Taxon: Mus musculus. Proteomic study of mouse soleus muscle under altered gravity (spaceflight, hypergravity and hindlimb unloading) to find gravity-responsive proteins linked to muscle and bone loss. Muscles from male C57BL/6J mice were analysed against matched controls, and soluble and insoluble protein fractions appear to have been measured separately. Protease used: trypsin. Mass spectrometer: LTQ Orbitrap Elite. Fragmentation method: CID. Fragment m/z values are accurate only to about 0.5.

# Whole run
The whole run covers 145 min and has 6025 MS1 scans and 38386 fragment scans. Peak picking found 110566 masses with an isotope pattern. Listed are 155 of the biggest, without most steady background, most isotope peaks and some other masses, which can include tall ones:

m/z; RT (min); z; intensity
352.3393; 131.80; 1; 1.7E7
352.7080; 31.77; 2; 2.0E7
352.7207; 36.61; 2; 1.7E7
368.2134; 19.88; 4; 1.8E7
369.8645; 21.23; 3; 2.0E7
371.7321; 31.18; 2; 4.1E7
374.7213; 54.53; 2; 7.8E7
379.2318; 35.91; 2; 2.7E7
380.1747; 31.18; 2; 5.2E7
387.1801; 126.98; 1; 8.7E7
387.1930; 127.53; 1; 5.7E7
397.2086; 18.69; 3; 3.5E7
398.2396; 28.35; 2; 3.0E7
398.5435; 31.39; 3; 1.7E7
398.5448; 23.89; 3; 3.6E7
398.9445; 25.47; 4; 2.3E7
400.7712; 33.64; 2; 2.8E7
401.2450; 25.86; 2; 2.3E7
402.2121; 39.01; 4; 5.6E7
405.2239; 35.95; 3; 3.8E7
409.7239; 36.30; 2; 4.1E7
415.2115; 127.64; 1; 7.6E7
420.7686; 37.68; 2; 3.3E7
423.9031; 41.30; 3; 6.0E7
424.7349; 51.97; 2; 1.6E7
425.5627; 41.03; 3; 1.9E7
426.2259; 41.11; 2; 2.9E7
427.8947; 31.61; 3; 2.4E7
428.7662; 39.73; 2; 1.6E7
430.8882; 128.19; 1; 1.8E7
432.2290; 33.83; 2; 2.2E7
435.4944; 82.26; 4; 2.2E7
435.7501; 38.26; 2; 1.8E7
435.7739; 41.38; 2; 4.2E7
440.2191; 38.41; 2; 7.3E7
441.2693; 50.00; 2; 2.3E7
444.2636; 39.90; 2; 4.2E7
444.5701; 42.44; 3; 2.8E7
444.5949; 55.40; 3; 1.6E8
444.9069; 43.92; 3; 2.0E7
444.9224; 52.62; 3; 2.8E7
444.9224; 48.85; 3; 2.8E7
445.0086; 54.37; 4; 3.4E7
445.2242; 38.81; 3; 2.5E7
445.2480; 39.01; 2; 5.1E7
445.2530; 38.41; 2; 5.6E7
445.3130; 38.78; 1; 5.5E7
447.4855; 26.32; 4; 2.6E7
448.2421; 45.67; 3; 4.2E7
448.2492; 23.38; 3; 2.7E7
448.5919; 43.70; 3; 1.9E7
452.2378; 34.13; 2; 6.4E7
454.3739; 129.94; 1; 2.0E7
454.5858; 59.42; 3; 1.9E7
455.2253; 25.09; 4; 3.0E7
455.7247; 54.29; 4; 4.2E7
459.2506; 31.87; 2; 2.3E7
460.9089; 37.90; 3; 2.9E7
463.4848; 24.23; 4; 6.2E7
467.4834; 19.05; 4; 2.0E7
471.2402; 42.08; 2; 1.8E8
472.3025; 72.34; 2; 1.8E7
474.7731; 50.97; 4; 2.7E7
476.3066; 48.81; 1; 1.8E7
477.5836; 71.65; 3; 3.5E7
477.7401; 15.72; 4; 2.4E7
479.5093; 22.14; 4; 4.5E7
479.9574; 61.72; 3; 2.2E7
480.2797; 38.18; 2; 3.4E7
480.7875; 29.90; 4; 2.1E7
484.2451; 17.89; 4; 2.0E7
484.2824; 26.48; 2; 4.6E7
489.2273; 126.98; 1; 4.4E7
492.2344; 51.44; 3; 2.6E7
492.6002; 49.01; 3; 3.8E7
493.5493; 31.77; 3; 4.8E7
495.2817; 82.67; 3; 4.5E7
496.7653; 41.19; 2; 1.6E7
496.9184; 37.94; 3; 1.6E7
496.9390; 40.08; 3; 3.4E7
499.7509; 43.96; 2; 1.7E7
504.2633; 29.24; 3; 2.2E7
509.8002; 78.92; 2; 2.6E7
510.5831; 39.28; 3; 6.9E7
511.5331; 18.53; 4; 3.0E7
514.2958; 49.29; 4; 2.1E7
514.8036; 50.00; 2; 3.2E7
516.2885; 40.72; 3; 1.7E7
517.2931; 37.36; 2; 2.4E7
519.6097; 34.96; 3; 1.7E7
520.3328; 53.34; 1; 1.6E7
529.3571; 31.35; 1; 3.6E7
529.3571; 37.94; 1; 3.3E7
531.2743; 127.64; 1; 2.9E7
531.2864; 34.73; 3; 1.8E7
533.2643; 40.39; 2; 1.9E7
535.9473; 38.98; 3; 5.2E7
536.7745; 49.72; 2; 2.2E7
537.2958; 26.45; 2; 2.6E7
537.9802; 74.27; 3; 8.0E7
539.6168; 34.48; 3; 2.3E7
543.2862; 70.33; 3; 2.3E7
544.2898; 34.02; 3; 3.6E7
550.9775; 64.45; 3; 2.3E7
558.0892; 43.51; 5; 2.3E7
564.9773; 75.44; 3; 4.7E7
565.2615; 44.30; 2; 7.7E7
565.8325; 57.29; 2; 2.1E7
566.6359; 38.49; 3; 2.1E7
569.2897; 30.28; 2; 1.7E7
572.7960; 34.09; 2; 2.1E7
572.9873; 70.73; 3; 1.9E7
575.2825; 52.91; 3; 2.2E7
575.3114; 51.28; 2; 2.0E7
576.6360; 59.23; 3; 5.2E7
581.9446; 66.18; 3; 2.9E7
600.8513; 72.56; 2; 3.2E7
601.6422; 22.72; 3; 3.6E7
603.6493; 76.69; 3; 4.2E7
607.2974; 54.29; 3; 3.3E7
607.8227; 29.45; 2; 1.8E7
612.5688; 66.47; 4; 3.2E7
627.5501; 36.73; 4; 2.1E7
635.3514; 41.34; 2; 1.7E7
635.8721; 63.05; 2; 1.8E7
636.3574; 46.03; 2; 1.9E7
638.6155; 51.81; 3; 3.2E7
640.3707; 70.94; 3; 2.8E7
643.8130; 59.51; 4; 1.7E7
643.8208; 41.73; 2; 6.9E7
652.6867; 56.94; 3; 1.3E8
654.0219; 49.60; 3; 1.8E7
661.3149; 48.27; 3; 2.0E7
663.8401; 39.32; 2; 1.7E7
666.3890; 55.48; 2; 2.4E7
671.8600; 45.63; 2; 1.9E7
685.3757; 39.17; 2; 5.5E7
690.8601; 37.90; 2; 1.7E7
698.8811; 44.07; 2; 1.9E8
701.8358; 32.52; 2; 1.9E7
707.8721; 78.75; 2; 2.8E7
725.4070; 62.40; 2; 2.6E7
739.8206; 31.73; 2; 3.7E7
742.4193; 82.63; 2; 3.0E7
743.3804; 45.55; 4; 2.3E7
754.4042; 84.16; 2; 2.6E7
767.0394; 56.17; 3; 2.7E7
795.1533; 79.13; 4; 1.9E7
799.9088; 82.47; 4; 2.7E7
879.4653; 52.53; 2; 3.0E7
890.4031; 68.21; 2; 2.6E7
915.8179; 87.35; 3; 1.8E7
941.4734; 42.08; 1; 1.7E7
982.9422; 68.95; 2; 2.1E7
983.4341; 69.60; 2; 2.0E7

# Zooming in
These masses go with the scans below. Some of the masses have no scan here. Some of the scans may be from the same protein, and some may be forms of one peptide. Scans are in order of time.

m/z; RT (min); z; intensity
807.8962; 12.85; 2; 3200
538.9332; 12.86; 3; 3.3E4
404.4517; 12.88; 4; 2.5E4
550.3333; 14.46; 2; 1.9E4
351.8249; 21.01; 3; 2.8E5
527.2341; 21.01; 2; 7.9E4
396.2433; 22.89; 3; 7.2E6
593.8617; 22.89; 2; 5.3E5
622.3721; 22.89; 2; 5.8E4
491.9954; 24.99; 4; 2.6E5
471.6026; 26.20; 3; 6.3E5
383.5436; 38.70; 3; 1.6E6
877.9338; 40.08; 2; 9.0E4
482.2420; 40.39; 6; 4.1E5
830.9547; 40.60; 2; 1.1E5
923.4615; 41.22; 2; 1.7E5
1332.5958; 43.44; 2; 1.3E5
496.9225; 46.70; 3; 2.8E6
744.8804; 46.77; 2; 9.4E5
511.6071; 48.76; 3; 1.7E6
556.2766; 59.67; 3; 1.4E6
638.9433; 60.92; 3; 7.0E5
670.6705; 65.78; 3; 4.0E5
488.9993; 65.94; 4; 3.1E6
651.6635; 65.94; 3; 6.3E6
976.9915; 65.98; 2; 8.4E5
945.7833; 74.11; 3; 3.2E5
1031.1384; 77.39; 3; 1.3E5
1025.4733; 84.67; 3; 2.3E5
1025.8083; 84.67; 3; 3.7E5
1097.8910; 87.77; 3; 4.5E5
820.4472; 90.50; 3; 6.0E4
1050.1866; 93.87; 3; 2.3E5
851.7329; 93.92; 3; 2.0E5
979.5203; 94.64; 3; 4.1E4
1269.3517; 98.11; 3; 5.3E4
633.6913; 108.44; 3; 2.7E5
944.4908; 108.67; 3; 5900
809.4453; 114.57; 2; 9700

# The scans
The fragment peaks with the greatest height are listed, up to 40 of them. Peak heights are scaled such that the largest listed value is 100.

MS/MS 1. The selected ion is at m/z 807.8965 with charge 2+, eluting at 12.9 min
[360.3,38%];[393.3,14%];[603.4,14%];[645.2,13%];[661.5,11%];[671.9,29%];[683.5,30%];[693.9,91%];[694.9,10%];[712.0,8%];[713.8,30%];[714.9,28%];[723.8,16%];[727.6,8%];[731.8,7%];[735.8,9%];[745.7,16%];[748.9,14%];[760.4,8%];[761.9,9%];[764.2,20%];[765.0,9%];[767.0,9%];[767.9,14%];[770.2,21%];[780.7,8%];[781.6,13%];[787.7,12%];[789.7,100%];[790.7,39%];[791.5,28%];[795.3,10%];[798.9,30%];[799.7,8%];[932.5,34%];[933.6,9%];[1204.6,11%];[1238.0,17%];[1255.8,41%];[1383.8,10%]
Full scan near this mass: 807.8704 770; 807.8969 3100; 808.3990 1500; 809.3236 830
Peak labels:
360.3 y3 +KGR
683.5 y6 +HAD
1204.6 y10
661.5 b6
932.5 b8 +RD
1255.8 b11 +HAD
1383.8 b12 +K
393.3 b4-18
712.0 b13-18(2+)
798.9 p-18(2+)
933.6 b8 13C
ID: HSADLHRDHADKGR
Chance of being right: 0.90
Source protein: Oxidoreductase NAD-binding domain-containing protein 1 (Oxnad1, Q8VE38)

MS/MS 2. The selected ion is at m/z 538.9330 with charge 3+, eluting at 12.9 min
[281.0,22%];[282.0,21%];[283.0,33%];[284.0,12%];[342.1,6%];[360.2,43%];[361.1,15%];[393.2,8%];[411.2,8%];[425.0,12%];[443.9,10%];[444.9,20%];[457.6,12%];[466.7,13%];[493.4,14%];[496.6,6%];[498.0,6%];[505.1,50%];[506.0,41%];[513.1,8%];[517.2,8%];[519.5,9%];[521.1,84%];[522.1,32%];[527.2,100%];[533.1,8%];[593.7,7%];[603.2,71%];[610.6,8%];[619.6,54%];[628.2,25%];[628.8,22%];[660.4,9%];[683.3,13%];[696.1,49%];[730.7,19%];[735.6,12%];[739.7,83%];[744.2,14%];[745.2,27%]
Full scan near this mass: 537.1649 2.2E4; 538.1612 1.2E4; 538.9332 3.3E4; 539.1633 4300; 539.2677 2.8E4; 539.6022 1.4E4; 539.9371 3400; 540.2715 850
Peak labels:
360.2 y3 +KGR
683.3 y6 +HAD
603.2 y10(2+)
660.4 y11(2+) +D
696.1 y12(2+) +A
739.7 y13(2+) +S
493.4 y13(3+)
411.2 b4
466.7 b8(2+)
628.2 b11(2+) +HAD
393.2 b4-18
533.1 p-18(3+)
361.1 y3 13C
ID: HSADLHRDHADKGR
Chance of being right: 0.90
Source protein: Oxidoreductase NAD-binding domain-containing protein 1 (Oxnad1, Q8VE38)

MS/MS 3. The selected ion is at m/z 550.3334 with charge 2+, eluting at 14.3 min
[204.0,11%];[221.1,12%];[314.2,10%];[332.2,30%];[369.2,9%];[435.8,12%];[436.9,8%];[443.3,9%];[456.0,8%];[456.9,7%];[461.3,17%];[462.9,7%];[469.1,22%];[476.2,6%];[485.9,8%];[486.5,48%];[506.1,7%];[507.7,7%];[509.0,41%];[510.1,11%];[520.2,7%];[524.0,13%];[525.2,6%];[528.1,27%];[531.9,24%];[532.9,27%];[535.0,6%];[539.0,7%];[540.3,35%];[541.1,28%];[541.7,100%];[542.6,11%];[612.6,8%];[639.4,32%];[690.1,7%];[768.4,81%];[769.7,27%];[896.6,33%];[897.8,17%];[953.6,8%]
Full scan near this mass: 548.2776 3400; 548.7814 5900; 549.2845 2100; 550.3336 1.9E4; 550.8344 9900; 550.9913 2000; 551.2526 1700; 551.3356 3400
Peak labels:
332.2 y2 +K[Carbamidomethyl]K
461.3 y3 +E
540.3 b5
639.4 b6 +V
768.4 b7 +E
953.6 b8 +K[Carbamidomethyl]
314.2 y2-18
443.3 y3-18
541.7 p-18(2+)
ID: RIAQAVEK[Carbamidomethyl]K
Chance of being right: 0.50
Alternative assignments: RIAQAVEKK[Carbamidomethyl] (0.20)
Too few site-determining ions to place the modification firmly.
Source protein: Beta-enolase (Eno3, P21550), if the peptide is right

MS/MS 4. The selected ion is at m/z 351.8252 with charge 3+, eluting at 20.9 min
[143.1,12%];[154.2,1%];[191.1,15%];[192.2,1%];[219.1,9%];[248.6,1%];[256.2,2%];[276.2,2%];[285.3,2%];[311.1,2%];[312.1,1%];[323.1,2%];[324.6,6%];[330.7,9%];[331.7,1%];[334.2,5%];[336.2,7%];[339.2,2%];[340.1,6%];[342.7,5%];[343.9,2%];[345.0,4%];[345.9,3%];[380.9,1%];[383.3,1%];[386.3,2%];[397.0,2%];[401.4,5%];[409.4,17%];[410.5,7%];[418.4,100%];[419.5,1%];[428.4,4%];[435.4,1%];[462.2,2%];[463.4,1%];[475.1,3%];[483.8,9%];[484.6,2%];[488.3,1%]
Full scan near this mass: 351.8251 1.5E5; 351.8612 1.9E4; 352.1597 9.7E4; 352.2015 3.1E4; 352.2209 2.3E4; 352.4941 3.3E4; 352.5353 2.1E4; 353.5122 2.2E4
Peak labels:
418.4 y6(2+)
483.8 y7(2+) +M
219.1 b2 +SM
409.4 y6-18(2+)
191.1 a2
ID: SMFHTQM[Oxidation]R
Chance of being right: 0.85
Source protein: Histone-lysine N-methyltransferase Smyd1 (Smyd1, P97443)

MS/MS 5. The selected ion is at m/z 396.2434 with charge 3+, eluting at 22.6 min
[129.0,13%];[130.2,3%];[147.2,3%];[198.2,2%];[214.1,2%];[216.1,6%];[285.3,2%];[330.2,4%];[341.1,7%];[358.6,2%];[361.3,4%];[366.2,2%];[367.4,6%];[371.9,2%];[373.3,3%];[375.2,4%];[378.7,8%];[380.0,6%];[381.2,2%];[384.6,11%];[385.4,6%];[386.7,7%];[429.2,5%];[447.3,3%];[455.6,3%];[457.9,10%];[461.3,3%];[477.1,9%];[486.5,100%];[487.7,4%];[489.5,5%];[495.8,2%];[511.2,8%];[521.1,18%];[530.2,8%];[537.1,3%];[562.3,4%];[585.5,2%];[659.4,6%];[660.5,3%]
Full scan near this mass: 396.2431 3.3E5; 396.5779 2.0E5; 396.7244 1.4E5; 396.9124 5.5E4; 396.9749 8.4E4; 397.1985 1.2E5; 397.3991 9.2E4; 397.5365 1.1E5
Peak labels:
147.2 y1 +K
361.3 y3 +VD
489.5 y4 +K
659.4 y6 +GI
380.0 y7(2+) +V
457.9 y9(2+) +GV
486.5 y10(2+) +G
216.1 b2 +SK
521.1 b11(2+)
129.0 y1-18
198.2 b2-18
660.5 y6 13C
ID: SKGGVVGIKVDK
Chance of being right: 0.99
Source protein: Fructose-bisphosphate aldolase A (Aldoa, P05064)

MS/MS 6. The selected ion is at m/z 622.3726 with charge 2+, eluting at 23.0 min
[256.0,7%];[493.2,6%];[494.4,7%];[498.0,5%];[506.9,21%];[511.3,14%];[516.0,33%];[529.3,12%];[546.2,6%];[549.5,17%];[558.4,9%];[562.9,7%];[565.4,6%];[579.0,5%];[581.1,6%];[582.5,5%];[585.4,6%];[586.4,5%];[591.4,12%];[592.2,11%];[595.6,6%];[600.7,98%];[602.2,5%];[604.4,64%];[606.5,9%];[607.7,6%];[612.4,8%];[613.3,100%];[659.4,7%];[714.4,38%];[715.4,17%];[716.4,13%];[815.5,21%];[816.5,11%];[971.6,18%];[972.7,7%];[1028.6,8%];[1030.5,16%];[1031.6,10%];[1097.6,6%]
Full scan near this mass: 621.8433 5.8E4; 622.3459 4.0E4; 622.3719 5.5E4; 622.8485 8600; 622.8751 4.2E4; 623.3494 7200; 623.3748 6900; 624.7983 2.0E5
Peak labels:
546.2 y4
659.4 y5 +I
815.5 y7 +VG
971.6 y9 +GV
1028.6 y10 +G
579.0 y11(2+) +K
585.4 b7
1097.6 b11
549.5 b11(2+)
529.3 y4-17
256.0 b3-17
511.3 b6-17
613.3 p-18(2+)
816.5 y7 13C
972.7 y9 13C
ID: SKGGVVGIK[Carbamidomethyl]VDK
Chance of being right: 0.60
Alternative assignments: SKGGVVGIKVD[Carbamidomethyl]K (0.15)
Too few site-determining ions to place the modification firmly.
Source protein: Fructose-bisphosphate aldolase A (Aldoa, P05064), if the peptide is right

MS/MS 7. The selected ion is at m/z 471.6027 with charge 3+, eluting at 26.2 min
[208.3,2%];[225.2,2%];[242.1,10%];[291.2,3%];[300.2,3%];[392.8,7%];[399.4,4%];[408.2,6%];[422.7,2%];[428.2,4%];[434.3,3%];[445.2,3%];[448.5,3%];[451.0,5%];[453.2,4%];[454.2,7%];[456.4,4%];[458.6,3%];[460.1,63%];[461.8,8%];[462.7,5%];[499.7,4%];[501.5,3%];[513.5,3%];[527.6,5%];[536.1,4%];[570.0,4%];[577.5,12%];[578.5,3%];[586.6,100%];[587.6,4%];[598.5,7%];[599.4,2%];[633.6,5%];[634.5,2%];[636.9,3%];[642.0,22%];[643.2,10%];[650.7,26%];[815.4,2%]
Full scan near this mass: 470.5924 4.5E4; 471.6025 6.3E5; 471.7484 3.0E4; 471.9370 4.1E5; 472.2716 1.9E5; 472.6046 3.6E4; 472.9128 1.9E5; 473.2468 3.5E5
Peak labels: none
ID: no reliable match

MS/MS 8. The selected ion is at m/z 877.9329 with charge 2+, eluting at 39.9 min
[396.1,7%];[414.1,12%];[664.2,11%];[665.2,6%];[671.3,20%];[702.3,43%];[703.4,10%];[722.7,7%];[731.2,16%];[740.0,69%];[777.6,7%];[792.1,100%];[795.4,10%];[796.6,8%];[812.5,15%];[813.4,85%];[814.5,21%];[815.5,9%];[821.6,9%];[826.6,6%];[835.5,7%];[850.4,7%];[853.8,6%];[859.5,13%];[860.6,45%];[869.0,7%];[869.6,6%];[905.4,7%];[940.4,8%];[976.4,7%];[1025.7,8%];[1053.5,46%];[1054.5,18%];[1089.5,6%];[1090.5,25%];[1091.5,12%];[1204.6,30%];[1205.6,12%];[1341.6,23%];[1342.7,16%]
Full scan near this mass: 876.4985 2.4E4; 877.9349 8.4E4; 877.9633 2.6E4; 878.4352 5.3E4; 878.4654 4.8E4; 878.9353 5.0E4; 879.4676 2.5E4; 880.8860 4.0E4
Peak labels:
664.2 y6
777.6 y7 +L
905.4 y8 +Q
976.4 y9 +A
1090.5 y10 +N
1204.6 y11 +N
1341.6 y12 +H
671.3 y12(2+)
740.0 y13(2+) +H
821.6 y14(2+) +Y
414.1 b3 +LYH
665.2 b5 +HN
850.4 b7 +NA
396.1 b3-18
869.0 p-18(2+)
1205.6 y11 13C
1342.7 y12 13C
ID: LYHHNNAQLGMAVMR
Chance of being right: 0.99
Source protein: Histone-lysine N-methyltransferase Smyd1 (Smyd1, P97443)

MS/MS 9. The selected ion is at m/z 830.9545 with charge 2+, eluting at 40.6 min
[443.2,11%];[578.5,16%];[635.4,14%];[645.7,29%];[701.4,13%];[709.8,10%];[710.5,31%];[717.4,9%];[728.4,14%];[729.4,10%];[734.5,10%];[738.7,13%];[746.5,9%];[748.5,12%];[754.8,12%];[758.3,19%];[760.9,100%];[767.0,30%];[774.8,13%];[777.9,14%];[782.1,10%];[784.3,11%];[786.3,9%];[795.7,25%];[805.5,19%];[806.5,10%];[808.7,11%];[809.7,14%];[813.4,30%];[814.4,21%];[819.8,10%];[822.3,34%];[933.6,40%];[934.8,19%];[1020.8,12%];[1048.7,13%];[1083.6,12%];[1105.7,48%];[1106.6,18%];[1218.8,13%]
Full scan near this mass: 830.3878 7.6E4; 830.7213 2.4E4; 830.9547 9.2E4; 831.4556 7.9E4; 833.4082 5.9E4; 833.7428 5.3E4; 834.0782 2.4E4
Peak labels: none
ID: unidentified

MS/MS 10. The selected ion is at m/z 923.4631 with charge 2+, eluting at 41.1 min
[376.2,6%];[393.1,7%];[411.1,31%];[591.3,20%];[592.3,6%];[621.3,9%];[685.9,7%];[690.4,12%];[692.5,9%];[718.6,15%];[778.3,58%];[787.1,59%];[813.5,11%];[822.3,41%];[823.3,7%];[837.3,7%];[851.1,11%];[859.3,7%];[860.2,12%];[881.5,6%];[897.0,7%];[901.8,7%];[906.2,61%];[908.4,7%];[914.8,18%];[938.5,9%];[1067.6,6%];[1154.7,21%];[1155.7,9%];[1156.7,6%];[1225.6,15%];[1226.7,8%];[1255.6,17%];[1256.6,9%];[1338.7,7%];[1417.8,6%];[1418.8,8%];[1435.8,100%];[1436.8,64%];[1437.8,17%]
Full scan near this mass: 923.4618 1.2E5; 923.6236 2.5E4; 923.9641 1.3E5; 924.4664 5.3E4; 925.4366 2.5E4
Peak labels:
591.3 y5
690.4 y6 +V
837.3 y7 +F
938.5 y8 +T
1067.6 y9 +E
1154.7 y10 +S
1225.6 y11 +A
1338.7 y12 +L
1435.8 y13 +P
718.6 y13(2+)
787.1 y14(2+) +H
411.1 b3 +C[Carbamidomethyl]LH
621.3 b5 +PL
692.5 b6 +A
908.4 b8 +SE
1255.6 b11 +TFV
822.3 b14(2+) +SK[Carbamidomethyl]D
1417.8 y13-18
1418.8 y13-17
393.1 b3-18
914.8 p-18(2+)
592.3 y5 13C
1155.7 y10 13C
1226.7 y11 13C
1256.6 b11 13C
1436.8 y13 13C
ID: C[Carbamidomethyl]LHPLASETFVSK[Carbamidomethyl]DGK
Chance of being right: 0.40
Alternative assignments: C[Carbamidomethyl]LHPLASETFVSKD[Carbamidomethyl]GK (0.25); C[Carbamidomethyl]LHPLASETFVSKDGK[Carbamidomethyl] (0.05)
Too few site-determining ions to place the modification firmly.
Source protein: Four and a half LIM domains protein 1 (Fhl1, P97447), if the peptide is right

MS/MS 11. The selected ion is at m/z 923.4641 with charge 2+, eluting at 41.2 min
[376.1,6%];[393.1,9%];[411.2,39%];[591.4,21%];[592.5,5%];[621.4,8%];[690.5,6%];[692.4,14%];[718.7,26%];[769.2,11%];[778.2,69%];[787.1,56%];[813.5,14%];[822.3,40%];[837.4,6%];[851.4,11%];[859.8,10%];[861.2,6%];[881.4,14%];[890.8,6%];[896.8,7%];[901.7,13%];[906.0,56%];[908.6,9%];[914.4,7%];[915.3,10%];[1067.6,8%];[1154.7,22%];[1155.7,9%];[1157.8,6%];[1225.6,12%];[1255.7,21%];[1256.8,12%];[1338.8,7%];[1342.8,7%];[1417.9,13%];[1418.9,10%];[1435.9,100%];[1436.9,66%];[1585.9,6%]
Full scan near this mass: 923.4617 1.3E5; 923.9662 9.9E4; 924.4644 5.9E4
Peak labels: none
ID: unknown

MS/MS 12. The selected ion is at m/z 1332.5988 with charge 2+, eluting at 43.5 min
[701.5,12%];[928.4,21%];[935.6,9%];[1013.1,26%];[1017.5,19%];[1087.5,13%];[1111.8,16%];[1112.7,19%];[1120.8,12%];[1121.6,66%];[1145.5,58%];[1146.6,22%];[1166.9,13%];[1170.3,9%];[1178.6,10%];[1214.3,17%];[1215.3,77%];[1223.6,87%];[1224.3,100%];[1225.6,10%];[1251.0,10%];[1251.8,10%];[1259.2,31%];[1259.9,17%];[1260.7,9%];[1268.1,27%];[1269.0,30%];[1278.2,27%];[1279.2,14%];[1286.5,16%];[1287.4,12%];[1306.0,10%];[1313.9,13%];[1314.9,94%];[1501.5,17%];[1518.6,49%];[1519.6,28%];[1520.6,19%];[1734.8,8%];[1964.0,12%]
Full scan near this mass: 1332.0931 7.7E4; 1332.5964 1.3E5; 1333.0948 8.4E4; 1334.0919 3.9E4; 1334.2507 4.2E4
Peak labels:
701.5 y7
1145.5 y10 +C[Carbamidomethyl]RK
1734.8 y15
1178.6 y20(2+)
1518.6 b12
1223.6 b20(2+)
1259.2 b21(2+) +A
1286.5 b10-18
1501.5 b12-17
1146.6 y10 13C
ID: C[Carbamidomethyl]FDKFC[Carbamidomethyl]ANTC[Carbamidomethyl]VDC[Carbamidomethyl]RKPISADAK via the M+1 peak
Chance of being right: 0.99
Source protein: Four and a half LIM domains protein 1 (Fhl1, P97447)

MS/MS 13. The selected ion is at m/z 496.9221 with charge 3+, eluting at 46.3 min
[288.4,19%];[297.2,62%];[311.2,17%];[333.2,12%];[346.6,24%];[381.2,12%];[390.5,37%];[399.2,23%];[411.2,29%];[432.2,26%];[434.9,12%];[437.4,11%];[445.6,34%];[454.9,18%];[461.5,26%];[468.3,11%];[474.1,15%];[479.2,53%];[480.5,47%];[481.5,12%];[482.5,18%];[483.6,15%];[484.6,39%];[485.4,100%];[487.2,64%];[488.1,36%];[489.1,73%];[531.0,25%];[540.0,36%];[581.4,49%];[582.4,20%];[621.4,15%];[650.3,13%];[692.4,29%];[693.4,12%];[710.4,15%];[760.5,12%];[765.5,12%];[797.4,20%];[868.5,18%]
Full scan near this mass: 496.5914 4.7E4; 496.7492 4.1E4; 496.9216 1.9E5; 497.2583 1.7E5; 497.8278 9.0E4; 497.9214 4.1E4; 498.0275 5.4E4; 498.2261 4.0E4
Peak labels:
333.2 y3 +VSK
581.4 y5 +TF
710.4 y6 +E
797.4 y7 +S
399.2 y7(2+)
868.5 y8 +A
434.9 y8(2+)
540.0 y10(2+) +PL
411.2 b3 +C[Carbamidomethyl]LH
621.4 b5 +PL
311.2 b5(2+)
692.4 b6 +A
390.5 b7(2+) +S
454.9 b8(2+) +E
482.5 y9-18(2+)
531.0 y10-18(2+)
381.2 b7-18(2+)
346.6 b6(2+) or y6-18(2+)
582.4 y5 13C
693.4 b6 13C
ID: C[Carbamidomethyl]LHPLASETFVSK
Chance of being right: 0.99
Source protein: Four and a half LIM domains protein 1 (Fhl1, P97447)

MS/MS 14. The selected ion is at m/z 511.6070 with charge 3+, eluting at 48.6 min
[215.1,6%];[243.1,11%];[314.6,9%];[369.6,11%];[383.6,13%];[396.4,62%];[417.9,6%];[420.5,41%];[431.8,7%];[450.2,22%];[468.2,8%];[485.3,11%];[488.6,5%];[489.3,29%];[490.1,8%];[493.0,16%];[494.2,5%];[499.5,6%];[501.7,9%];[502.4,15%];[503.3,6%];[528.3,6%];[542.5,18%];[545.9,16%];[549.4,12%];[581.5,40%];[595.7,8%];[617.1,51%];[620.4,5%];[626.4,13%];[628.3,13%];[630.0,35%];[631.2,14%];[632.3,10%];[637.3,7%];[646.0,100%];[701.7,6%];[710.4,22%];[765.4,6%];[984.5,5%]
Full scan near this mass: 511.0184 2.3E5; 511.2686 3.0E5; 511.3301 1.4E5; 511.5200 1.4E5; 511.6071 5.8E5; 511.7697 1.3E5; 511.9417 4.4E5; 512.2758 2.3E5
Peak labels:
450.2 y4
549.4 y5 +V
620.4 y6 +A
489.3 y9(2+) +GDK[Carbamidomethyl]
545.9 y10(2+) +L
581.5 y11(2+) +A
646.0 y12(2+) +E
243.1 b2 +IE
984.5 b9
493.0 b9(2+)
542.5 b10(2+) +V
528.3 a5
710.4 y13(2+) or b7-18
ID: IEEALGDK[Carbamidomethyl]AVFAGR
Chance of being right: 0.55
Alternative assignments: IEEALGD[Carbamidomethyl]KAVFAGR (0.15)
Too few site-determining ions to place the modification firmly.
Source protein: Beta-enolase (Eno3, P21550), if the peptide is right

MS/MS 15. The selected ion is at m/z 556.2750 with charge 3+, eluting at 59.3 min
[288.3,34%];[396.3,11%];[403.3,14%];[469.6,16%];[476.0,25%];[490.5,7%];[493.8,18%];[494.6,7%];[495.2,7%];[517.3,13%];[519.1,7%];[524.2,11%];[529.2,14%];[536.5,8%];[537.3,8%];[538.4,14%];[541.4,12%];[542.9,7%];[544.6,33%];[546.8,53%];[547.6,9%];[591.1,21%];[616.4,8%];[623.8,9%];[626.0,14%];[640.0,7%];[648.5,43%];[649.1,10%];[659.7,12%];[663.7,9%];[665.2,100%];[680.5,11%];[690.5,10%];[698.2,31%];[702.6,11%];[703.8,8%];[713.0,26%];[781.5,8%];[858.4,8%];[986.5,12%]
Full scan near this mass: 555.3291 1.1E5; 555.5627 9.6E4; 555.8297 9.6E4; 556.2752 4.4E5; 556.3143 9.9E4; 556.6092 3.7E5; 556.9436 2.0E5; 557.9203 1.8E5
Peak labels:
288.3 y2 +LR
403.3 y3 +D
396.3 y6(2+) +KLF
517.3 y8(2+) +NQ
591.1 y9(2+) +M[Oxidation]
648.5 y10(2+) +D
713.0 y11(2+) +E
476.0 y11(3+)
690.5 b11(2+)
616.4 b5-18
858.4 b7-18
986.5 b8-18
493.8 b8-18(2+)
623.8 b10-18(2+)
ID: ELEDM[Oxidation]NQKLFDLR
Chance of being right: 0.99
Source protein: Troponin I, fast skeletal muscle (Tnni2, P13412)

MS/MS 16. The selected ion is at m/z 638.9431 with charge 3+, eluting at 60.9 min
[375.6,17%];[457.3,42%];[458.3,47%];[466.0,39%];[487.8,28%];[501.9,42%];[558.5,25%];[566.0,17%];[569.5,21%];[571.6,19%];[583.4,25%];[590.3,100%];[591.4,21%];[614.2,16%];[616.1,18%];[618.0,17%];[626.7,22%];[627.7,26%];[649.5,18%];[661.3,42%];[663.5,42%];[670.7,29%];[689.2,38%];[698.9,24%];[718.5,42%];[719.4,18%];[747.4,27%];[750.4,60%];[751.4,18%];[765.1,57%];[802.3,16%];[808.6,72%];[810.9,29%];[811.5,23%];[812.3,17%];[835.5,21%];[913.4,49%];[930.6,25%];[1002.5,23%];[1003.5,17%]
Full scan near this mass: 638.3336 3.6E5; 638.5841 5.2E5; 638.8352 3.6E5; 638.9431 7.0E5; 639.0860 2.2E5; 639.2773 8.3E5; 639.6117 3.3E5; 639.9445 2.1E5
Peak labels:
590.3 y5
750.4 y6 +C[Carbamidomethyl]
375.6 y6(2+)
913.4 y7 +Y
457.3 y7(2+)
1002.5 b8
501.9 b8(2+)
583.4 b9(2+) +Y
663.5 b10(2+) +C[Carbamidomethyl]
591.4 y5 13C
751.4 y6 13C
1003.5 b8 13C
ID: FVFHN[Deamidated]EQVYC[Carbamidomethyl]PDC[Carbamidomethyl]AK
Chance of being right: 0.30
Alternative assignments: FVFHNEQ[Deamidated]VYC[Carbamidomethyl]PDC[Carbamidomethyl]AK (0.25)
Too few site-determining ions to place the modification firmly.
Source protein: Four and a half LIM domains protein 1 (Fhl1, P97447), if the peptide is right

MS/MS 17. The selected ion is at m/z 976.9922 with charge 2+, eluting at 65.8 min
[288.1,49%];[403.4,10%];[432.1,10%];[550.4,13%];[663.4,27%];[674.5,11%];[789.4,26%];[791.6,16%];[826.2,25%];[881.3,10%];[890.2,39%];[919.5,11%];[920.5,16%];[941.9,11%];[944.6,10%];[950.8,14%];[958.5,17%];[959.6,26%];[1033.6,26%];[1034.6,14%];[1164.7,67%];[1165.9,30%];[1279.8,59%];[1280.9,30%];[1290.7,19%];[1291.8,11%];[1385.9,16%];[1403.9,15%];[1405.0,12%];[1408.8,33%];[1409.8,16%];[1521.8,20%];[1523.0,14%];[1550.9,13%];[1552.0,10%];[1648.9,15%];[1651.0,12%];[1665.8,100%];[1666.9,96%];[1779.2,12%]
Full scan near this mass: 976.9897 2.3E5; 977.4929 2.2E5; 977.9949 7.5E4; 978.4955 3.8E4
Peak labels:
288.1 y2 +LR
403.4 y3 +D
550.4 y4 +F
663.4 y5 +L
791.6 y6 +K
919.5 y7 +Q
1033.6 y8 +N
1164.7 y9 +M
1279.8 y10 +D
1408.8 y11 +E
1521.8 y12 +L
1651.0 y13 +E
826.2 y13(2+)
674.5 b6
789.4 b7 +D
920.5 b8 +M
1290.7 b11 +NQK
1403.9 b12 +L
1550.9 b13 +F
1665.8 b14 +D
1385.9 b12-18
1648.9 b14-17
890.2 y14(2+) or b15(2+)
1165.9 y9 13C
1280.9 y10 13C
1291.8 b11 13C
1405.0 b12 13C
1409.8 y11 13C
1552.0 b13 13C
1666.9 b14 13C
ID: SSKELEDMNQKLFDLR
Chance of being right: 0.99
Source protein: Troponin I, fast skeletal muscle (Tnni2, P13412)

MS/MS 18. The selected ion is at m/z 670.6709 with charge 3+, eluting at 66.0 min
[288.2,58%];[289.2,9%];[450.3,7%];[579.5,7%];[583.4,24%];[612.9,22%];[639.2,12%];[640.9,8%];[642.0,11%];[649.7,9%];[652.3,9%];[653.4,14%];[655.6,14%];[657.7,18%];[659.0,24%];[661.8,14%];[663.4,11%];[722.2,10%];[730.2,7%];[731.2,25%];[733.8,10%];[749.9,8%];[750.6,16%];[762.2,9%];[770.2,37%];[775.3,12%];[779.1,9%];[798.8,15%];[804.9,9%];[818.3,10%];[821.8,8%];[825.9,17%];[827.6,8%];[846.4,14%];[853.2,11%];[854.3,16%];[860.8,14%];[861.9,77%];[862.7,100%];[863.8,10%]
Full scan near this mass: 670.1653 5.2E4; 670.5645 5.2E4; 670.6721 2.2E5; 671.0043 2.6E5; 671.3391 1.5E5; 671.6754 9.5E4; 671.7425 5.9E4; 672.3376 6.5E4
Peak labels:
288.2 y2 +LR
663.4 y5 +LFD
825.9 y13(2+)
846.4 b7
450.3 b11(3+)
804.9 b13(2+) +LF
861.9 b14(2+) +D
612.9 b15(3+) +L
731.2 b12(2+) or b6
ID: [Carbamidomethyl]-SSKELEDMNQKLFDLR
Chance of being right: 0.20
Alternative assignments: SSK[Carbamidomethyl]ELEDMNQKLFDLR (0.10)
Too few site-determining ions to place the modification firmly.
Source protein: Troponin I, fast skeletal muscle (Tnni2, P13412), if the peptide is right

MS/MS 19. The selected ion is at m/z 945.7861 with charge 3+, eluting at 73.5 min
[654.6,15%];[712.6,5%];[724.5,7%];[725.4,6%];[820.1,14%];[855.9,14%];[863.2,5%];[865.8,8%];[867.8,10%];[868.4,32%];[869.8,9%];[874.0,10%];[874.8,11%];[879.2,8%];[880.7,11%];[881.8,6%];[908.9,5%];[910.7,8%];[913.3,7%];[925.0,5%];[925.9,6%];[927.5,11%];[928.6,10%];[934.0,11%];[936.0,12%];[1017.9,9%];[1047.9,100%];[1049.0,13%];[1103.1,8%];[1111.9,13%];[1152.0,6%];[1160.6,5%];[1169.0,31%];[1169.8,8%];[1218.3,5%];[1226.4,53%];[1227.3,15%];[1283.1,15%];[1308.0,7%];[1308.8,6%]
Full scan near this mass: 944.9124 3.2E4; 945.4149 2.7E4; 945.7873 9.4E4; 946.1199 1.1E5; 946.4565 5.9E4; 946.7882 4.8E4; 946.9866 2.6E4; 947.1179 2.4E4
Peak labels:
880.7 y8
869.8 y16(2+)
934.0 y17(2+) +Q
1047.9 y19(2+) +PM
1111.9 y20(2+) +Q
1169.0 y21(2+) +N
1226.4 y22(2+) +N
1283.1 y23(2+) +L
879.2 y24(3+) +A
925.0 y17-18(2+)
1017.9 b19-18(2+)
881.8 y8 13C
ID: EAALNNQPMQVMAEPSN[Deamidated]EPAPALFHK
Chance of being right: 0.40
Alternative assignments: EAALNNQPMQ[Deamidated]VMAEPSNEPAPALFHK (0.20); EAALNNQ[Deamidated]PMQVMAEPSNEPAPALFHK (0.10); EAALNN[Deamidated]QPMQVMAEPSNEPAPALFHK (0.05)
Too few site-determining ions to place the modification firmly.
Source protein: Histone-lysine N-methyltransferase Smyd1 (Smyd1, P97443), if the peptide is right

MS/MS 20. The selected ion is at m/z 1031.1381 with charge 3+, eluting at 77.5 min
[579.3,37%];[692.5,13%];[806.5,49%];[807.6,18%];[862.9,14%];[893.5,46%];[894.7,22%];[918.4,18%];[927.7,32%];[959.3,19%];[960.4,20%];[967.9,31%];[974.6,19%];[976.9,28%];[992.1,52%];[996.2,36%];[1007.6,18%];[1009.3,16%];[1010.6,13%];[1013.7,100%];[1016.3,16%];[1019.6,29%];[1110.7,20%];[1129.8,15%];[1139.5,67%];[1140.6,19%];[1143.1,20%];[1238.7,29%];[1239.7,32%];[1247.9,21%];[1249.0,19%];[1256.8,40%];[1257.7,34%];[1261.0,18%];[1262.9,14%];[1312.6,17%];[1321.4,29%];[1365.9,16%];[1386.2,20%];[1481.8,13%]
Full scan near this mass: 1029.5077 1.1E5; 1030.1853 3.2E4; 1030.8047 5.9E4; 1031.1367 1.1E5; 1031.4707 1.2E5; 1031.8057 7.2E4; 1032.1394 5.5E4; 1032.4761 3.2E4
Peak labels:
579.3 y4
692.5 y5 +I
806.5 y6 +N
893.5 y7 +S
1139.5 y9 +DM
1238.7 y10 +V
1481.8 y12 +NE
1261.0 y21(2+)
862.9 b15(2+)
976.9 b17(2+) +EV
1143.1 b20(2+) +DMS
1256.8 b22(2+) +NI
1007.6 y8-17
807.6 y6 13C
894.7 y7 13C
1140.6 y9 13C
ID: LKEAQNTC[Carbamidomethyl]AMLTTFNEVDMSNIQEM[Oxidation]R via the M+1 peak
Chance of being right: 0.55
Alternative assignments: LKEAQN[Deamidated]TC[Carbamidomethyl]AMLTTFNEVDMSNIQEM[Oxidation]R (0.10); LKEAQ[Deamidated]NTC[Carbamidomethyl]AMLTTFNEVDMSNIQEM[Oxidation]R (0.10); LKEAQNTC[Carbamidomethyl]AMLTTFN[Deamidated]EVDMSNIQEM[Oxidation]R (0.10)
Source protein: Dihydrolipoyllysine-residue succinyltransferase component of 2-oxoglutarate dehydrogenase complex, mitochondrial (Dlst, Q9D2G2)

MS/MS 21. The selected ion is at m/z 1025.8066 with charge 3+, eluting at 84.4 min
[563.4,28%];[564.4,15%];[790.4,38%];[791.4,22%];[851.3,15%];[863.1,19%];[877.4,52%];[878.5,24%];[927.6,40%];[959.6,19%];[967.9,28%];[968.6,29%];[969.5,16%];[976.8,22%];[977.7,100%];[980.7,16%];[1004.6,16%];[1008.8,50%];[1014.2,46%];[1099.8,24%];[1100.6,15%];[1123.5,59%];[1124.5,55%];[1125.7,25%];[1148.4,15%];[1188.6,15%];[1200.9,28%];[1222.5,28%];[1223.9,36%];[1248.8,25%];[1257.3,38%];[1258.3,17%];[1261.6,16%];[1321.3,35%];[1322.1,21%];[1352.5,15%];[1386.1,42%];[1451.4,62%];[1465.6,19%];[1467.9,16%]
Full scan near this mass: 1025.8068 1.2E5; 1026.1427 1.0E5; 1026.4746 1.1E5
Peak labels:
563.4 y4
790.4 y6 +NI
877.4 y7 +S
1123.5 y9 +DM
1222.5 y10 +V
1465.6 y12 +NE
1148.4 b10
1261.6 b11 +L
863.1 b15(2+)
927.6 b16(2+) +E
976.8 b17(2+) +V
1200.9 b21(2+)
1257.3 b22(2+) +I
1321.3 b23(2+) +Q
1386.1 b24(2+) +E
1451.4 b25(2+) +M
791.4 y6 13C
878.5 y7 13C
ID: LKEAQN[Deamidated]TC[Carbamidomethyl]AMLTTFNEVDMSNIQEMR
Chance of being right: 0.60
Alternative assignments: LKEAQ[Deamidated]NTC[Carbamidomethyl]AMLTTFNEVDMSNIQEMR (0.30)
Too few site-determining ions to place the modification firmly.
Source protein: Dihydrolipoyllysine-residue succinyltransferase component of 2-oxoglutarate dehydrogenase complex, mitochondrial (Dlst, Q9D2G2)

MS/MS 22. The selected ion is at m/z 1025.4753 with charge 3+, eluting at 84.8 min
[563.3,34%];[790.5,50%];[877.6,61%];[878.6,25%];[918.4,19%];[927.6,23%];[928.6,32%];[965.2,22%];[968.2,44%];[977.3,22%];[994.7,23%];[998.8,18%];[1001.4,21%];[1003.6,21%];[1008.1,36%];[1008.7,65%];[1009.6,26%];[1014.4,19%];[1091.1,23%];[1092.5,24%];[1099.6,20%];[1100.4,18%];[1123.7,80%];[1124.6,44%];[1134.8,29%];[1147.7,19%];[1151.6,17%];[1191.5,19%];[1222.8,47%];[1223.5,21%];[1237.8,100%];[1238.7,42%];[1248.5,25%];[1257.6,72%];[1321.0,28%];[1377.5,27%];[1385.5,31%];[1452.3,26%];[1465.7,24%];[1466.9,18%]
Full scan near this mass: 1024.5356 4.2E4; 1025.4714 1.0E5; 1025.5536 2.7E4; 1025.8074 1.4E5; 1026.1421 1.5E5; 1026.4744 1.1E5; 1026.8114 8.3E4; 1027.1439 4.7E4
Peak labels:
563.3 y4
790.5 y6 +NI
877.6 y7 +S
1008.7 y8 +M
1123.7 y9 +D
1222.8 y10 +V
1465.7 y12 +NE
1147.7 b10
1099.6 b19(2+)
1321.0 b23(2+)
1385.5 b24(2+) +E
928.6 b8-17
918.4 b16-18(2+) or b16-17(2+)
878.6 y7 13C
1009.6 y8 13C
1124.6 y9 13C
ID: LKEAQNTC[Carbamidomethyl]AMLTTFNEVDMSNIQEMR
Chance of being right: 0.90
Source protein: Dihydrolipoyllysine-residue succinyltransferase component of 2-oxoglutarate dehydrogenase complex, mitochondrial (Dlst, Q9D2G2)

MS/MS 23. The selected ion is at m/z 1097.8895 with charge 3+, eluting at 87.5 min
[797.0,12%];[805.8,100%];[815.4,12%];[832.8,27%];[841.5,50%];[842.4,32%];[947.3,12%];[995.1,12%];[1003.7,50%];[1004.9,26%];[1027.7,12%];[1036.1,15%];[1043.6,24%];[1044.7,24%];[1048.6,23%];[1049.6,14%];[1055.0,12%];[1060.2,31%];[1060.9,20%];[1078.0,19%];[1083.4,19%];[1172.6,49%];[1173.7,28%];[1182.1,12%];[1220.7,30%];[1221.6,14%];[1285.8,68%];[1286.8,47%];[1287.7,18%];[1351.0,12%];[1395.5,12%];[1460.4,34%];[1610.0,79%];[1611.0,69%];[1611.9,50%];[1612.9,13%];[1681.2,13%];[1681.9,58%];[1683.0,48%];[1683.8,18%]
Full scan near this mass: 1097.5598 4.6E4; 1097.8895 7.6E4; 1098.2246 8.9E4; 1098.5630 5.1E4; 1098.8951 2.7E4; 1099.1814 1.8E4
Peak labels:
1043.6 y9
1172.6 y10 +E
1285.8 y11 +L
1610.0 y14 +PNI
1036.1 y19(2+)
1048.6 b10
1220.7 b12 +GD
1681.9 b17
947.3 b19(2+) +PN
1003.7 b20(2+) +I
1060.2 b21(2+) +L
1182.1 b23(2+) +EN
1395.5 b27(2+)
797.0 b16-18(2+)
805.8 b16(2+) or y14(2+)
1049.6 b10 13C
1173.7 y10 13C
1221.6 b12 13C
1286.8 y11 13C
1611.0 y14 13C
1683.0 b17 13C
ID: AKYGKDATNVGDEGGFAPNILENNEALELLK via the M+1 peak
Chance of being right: 0.60
Alternative assignments: AKYGKDATN[Deamidated]VGDEGGFAPNILENNEALELLK (0.10)
Source protein: Beta-enolase (Eno3, P21550), if the peptide is right

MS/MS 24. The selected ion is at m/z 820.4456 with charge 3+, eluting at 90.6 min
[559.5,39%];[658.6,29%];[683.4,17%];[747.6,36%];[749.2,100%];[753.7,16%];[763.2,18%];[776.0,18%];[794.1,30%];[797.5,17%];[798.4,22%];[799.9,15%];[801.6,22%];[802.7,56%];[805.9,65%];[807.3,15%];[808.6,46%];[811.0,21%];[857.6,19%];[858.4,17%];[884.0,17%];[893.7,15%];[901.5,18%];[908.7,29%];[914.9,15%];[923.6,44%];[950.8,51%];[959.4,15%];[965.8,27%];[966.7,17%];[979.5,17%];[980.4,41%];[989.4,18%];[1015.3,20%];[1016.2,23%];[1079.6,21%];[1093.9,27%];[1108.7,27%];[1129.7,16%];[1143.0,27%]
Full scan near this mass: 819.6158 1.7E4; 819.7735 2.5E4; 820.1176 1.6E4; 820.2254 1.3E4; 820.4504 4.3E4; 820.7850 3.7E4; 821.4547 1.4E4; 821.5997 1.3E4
Peak labels:
559.5 y5
658.6 y6 +V
908.7 y8 +SY
965.8 y9 +G
1093.9 b19(2+)
966.7 y9 13C
ID: LLREELQLLQEQ[Deamidated]GSYVGEVVR
Chance of being right: 0.25
Alternative assignments: LLREELQLLQ[Deamidated]EQGSYVGEVVR (0.05); LLREELQLLQEQGSYVGEVVR via the M+1 peak (0.05)
Source protein: 26S proteasome regulatory subunit 8 (Psmc5, P62196), if the peptide is right

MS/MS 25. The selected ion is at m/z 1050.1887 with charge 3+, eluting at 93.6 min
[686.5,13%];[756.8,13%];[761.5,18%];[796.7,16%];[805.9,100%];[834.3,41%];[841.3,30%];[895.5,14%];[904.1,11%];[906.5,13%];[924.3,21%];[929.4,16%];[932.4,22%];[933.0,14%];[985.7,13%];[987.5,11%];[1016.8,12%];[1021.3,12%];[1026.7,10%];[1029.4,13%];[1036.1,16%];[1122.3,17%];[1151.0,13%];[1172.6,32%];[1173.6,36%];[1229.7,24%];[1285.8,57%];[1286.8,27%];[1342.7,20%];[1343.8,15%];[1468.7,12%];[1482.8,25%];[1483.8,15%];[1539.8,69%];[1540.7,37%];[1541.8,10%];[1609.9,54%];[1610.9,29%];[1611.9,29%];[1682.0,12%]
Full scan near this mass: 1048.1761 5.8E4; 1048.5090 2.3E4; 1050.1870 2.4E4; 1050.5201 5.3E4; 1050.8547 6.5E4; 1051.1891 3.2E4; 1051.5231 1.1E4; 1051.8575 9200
Peak labels: none
ID: none found

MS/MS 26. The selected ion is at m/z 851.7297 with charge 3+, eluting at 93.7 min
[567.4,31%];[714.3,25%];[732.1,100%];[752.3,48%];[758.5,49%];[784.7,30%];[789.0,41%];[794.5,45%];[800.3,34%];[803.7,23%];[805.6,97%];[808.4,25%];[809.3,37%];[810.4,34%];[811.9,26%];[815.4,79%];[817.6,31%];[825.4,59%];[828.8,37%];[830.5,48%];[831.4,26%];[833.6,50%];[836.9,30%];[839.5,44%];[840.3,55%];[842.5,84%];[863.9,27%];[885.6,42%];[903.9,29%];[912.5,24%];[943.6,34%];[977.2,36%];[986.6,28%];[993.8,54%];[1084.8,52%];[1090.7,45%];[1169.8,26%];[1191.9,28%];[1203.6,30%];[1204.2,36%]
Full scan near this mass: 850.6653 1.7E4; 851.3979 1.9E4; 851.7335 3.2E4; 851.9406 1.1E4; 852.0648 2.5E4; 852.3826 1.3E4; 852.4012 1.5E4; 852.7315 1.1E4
Peak labels:
567.4 y4
714.3 y5 +F
885.6 y7 +GN
986.6 y8 +T
732.1 y13(2+)
805.6 y14(2+) +F
912.5 y16(2+) +TL
977.2 y17(2+) +E
1084.8 y19(2+) +SQ
1191.9 y21(2+) +LT
830.5 b8
943.6 b9 +L
1090.7 b10 +F
993.8 b19(2+)
1203.6 b22(2+) +C[Carbamidomethyl]LF
831.4 b8 13C
ID: AVLTSQETLFGGSDC[Carbamidomethyl]TGNFC[Carbamidomethyl]LFK via the M+1 peak
Chance of being right: 0.75
Alternative assignments: AVLTSQ[Deamidated]ETLFGGSDC[Carbamidomethyl]TGNFC[Carbamidomethyl]LFK (0.05)
Source protein: Serotransferrin (Tf, Q921I1), if the peptide is right

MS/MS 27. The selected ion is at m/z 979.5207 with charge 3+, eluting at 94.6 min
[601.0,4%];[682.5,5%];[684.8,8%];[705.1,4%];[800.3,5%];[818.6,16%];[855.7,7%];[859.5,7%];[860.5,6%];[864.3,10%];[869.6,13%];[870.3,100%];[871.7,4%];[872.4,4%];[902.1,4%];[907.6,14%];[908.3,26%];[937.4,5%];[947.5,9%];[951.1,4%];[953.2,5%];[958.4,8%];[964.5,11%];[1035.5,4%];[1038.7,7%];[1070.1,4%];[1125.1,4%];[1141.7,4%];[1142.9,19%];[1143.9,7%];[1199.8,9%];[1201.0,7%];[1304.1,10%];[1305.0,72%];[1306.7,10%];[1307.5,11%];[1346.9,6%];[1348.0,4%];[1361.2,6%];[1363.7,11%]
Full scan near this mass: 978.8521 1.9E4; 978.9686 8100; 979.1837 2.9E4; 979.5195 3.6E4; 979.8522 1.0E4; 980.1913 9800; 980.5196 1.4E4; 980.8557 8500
Peak labels:
1363.7 y14
682.5 y14(2+)
1125.1 y21(2+)
907.6 y25(3+)
601.0 b10(2+)
1141.7 b21-18(2+)
ID: ITQETIRQETEEIAASMVVVATAKSTK via the M+2 peak
Chance of being right: 0.25
Source protein: Titin (Ttn, A2ASS6), if the peptide is right

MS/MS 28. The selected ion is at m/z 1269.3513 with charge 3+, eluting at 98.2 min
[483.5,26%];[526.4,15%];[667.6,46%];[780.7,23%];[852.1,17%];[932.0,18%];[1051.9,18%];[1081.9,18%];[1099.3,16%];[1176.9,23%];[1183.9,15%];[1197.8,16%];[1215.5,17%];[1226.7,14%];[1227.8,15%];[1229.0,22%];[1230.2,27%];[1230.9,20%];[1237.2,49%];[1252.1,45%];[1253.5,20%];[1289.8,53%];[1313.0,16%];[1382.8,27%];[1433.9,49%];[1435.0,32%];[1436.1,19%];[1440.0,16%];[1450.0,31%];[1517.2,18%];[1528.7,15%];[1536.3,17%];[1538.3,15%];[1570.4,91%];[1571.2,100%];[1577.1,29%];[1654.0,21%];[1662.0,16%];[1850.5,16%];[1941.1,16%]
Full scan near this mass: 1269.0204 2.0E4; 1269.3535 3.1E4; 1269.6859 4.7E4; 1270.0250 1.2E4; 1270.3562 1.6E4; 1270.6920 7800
Peak labels:
483.5 y5
667.6 y7 +PS
780.7 y8 +L
1433.9 y15
1176.9 b13
1289.8 b14 +L
1450.0 b31(2+)
1570.4 b33(2+) +QL
1941.1 b21-18
1226.7 b26-18(2+)
1435.0 y15 13C
ID: LPPGVDPAAVTSALSPEGVLSIQ[Deamidated]ATPASAQAQLPSPPAAK
Chance of being right: 0.25
Alternative assignments: LPPGVDPAAVTSALSPEGVLSIQATPASAQAQLPSPPAAK via the M+1 peak (0.20); LPPGVDPAAVTSALSPEGVLSIQATPASAQ[Deamidated]AQLPSPPAAK (0.05)
Source protein: Heat shock protein beta-6 (Hspb6, Q5EBG6), if the peptide is right

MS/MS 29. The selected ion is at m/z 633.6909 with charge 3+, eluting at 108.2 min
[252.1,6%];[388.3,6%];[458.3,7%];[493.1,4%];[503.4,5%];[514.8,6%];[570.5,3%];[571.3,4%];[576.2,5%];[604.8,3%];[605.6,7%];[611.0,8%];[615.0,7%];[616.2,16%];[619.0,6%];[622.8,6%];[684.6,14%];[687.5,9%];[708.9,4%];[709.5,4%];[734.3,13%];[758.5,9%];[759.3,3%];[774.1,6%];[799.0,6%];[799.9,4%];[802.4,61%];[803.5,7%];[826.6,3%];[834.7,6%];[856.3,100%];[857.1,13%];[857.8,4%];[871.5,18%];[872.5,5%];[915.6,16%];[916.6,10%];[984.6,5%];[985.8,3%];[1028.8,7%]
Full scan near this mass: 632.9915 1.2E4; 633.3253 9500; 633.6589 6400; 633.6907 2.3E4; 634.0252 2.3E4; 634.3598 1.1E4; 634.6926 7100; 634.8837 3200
Peak labels:
576.2 y5
802.4 y7 +IL
915.6 y8 +L
458.3 y8(2+)
1028.8 y9 +L
514.8 y9(2+)
871.5 b7
984.6 b8 +L
734.3 b13(2+)
803.5 y7 13C
872.5 b7 13C
916.6 y8 13C
985.8 b8 13C
ID: K[Carboxymethyl]WPVAAC[Carbamidomethyl]LLILGSTRR
Chance of being right: 0.40
Source protein: Niban 1/2/3 domain-containing protein (Niban1, Q3TDH5), if the peptide is right

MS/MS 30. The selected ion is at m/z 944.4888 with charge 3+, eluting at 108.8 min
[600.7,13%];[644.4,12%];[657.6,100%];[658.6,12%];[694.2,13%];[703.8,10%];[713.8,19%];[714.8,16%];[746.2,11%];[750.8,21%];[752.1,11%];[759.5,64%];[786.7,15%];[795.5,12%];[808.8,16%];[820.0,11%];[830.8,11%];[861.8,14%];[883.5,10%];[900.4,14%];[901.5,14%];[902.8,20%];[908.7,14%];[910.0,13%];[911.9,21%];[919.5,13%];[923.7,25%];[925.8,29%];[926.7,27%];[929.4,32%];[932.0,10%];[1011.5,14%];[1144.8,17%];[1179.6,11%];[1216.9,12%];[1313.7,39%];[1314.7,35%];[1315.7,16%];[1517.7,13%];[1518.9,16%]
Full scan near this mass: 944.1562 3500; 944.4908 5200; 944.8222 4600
Peak labels:
1216.9 y11
1313.7 y12 +P
657.6 y12(2+)
713.8 y13(2+) +L
820.0 y22(3+)
1517.7 b13
759.5 b13(2+)
1314.7 y12 13C
ID: NVC[Carbamidomethyl]LMTDKNLSQLPPVQIVMDSLSK via the M+1 peak
Chance of being right: 0.55
Source protein: Hydroxyacid-oxoacid transhydrogenase, mitochondrial (Adhfe1, Q8R0N6), if the peptide is right

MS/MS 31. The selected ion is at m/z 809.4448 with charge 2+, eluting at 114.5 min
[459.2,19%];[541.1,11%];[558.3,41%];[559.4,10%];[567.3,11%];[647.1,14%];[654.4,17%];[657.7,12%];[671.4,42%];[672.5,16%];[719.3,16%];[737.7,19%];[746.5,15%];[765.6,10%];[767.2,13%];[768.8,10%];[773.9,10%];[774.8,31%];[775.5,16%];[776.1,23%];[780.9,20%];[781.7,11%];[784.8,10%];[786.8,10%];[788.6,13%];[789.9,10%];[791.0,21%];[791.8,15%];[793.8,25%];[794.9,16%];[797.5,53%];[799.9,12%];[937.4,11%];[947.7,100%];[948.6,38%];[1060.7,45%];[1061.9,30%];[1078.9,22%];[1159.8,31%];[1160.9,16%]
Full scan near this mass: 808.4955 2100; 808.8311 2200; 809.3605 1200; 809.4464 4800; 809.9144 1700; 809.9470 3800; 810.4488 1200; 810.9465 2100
Peak labels:
567.3 y4
947.7 y8
1060.7 y9 +I
1159.8 y10 +V
459.2 b4
558.3 b5 +V
671.4 b6 +I
737.7 y13(2+) or y6
559.4 b5 13C
672.5 b6 13C
948.6 y8 13C
1061.9 y9 13C
1160.9 y10 13C
ID: [Carbamidomethyl]-SAGWVIPIGLLFC[Carbamidomethyl]K
Chance of being right: 0.30
Source protein: Serotransferrin (Tf, Q921I1), if the peptide is right

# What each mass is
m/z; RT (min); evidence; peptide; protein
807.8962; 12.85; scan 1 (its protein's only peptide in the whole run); HSADLHRDHADKGR; Oxnad1 (rests on one peptide)
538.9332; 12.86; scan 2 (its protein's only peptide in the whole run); HSADLHRDHADKGR; Oxnad1 (rests on one peptide)
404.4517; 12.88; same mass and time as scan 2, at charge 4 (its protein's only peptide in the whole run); HSADLHRDHADKGR; Oxnad1 (rests on one peptide)
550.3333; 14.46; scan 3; RIAQAVEK[Carbamidomethyl]K (uncertain); Eno3, if the peptide is right
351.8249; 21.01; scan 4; SMFHTQM[Oxidation]R; Smyd1
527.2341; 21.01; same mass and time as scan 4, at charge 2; SMFHTQM[Oxidation]R; Smyd1
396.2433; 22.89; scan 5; SKGGVVGIKVDK; Aldoa
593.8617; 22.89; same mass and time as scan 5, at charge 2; SKGGVVGIKVDK; Aldoa
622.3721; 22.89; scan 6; SKGGVVGIK[Carbamidomethyl]VDK (uncertain); Aldoa, if the peptide is right
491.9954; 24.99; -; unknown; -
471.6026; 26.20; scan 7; unknown; -
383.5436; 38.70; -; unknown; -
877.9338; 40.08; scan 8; LYHHNNAQLGMAVMR; Smyd1
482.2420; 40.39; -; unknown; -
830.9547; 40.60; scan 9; unknown; -
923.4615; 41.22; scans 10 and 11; C[Carbamidomethyl]LHPLASETFVSK[Carbamidomethyl]DGK (only a guess); Fhl1, if the peptide is right
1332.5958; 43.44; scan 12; C[Carbamidomethyl]FDKFC[Carbamidomethyl]ANTC[Carbamidomethyl]VDC[Carbamidomethyl]RKPISADAK via the M+1 peak; Fhl1
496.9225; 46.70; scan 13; C[Carbamidomethyl]LHPLASETFVSK; Fhl1
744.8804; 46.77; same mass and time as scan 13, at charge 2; C[Carbamidomethyl]LHPLASETFVSK; Fhl1
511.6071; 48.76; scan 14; IEEALGDK[Carbamidomethyl]AVFAGR (uncertain); Eno3, if the peptide is right
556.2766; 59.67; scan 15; ELEDM[Oxidation]NQKLFDLR; Tnni2
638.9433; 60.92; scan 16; FVFHN[Deamidated]EQVYC[Carbamidomethyl]PDC[Carbamidomethyl]AK (only a guess); Fhl1, if the peptide is right
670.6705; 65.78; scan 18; [Carbamidomethyl]-SSKELEDMNQKLFDLR (only a guess); Tnni2, if the peptide is right
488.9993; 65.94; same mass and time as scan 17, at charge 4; SSKELEDMNQKLFDLR; Tnni2
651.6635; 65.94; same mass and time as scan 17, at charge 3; SSKELEDMNQKLFDLR; Tnni2
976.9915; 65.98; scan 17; SSKELEDMNQKLFDLR; Tnni2
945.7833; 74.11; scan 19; EAALNNQPMQVMAEPSN[Deamidated]EPAPALFHK (only a guess); Smyd1, if the peptide is right
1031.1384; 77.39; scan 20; LKEAQNTC[Carbamidomethyl]AMLTTFNEVDMSNIQEM[Oxidation]R via the M+1 peak (modification uncertain); Dlst
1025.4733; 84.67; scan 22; LKEAQNTC[Carbamidomethyl]AMLTTFNEVDMSNIQEMR; Dlst
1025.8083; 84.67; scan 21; LKEAQN[Deamidated]TC[Carbamidomethyl]AMLTTFNEVDMSNIQEMR (site uncertain); Dlst
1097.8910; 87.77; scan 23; AKYGKDATNVGDEGGFAPNILENNEALELLK via the M+1 peak (uncertain); Eno3, if the peptide is right
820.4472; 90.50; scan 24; LLREELQLLQEQ[Deamidated]GSYVGEVVR (only a guess); Psmc5, if the peptide is right
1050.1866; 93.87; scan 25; unknown; -
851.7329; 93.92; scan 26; AVLTSQETLFGGSDC[Carbamidomethyl]TGNFC[Carbamidomethyl]LFK via the M+1 peak (uncertain); Tf, if the peptide is right
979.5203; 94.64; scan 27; ITQETIRQETEEIAASMVVVATAKSTK via the M+2 peak (only a guess); Ttn, if the peptide is right
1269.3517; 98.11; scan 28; LPPGVDPAAVTSALSPEGVLSIQ[Deamidated]ATPASAQAQLPSPPAAK (only a guess); Hspb6, if the peptide is right
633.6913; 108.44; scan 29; K[Carboxymethyl]WPVAAC[Carbamidomethyl]LLILGSTRR (only a guess); Niban1, if the peptide is right
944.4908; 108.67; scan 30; NVC[Carbamidomethyl]LMTDKNLSQLPPVQIVMDSLSK via the M+1 peak (uncertain); Adhfe1, if the peptide is right
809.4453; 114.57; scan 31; [Carbamidomethyl]-SAGWVIPIGLLFC[Carbamidomethyl]K (only a guess); Tf, if the peptide is right

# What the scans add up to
- Scans 4 and 8: 2 peptides of Histone-lysine N-methyltransferase Smyd1 (Smyd1, P97443). These scans cover residues 226-233 and 384-398 of its 490 residues. Scan 19 may belong here too.
- Scans 12 and 13: 2 peptides of Four and a half LIM domains protein 1 (Fhl1, P97447). These scans cover residues 31-52 and 71-83 of its 280 residues. Scans 10 and 16 may belong here too.
- Scans 15 and 17: 2 peptides of Troponin I, fast skeletal muscle (Tnni2, P13412). These scans cover residues 89-104 of its 182 residues. Scan 18 may belong here too.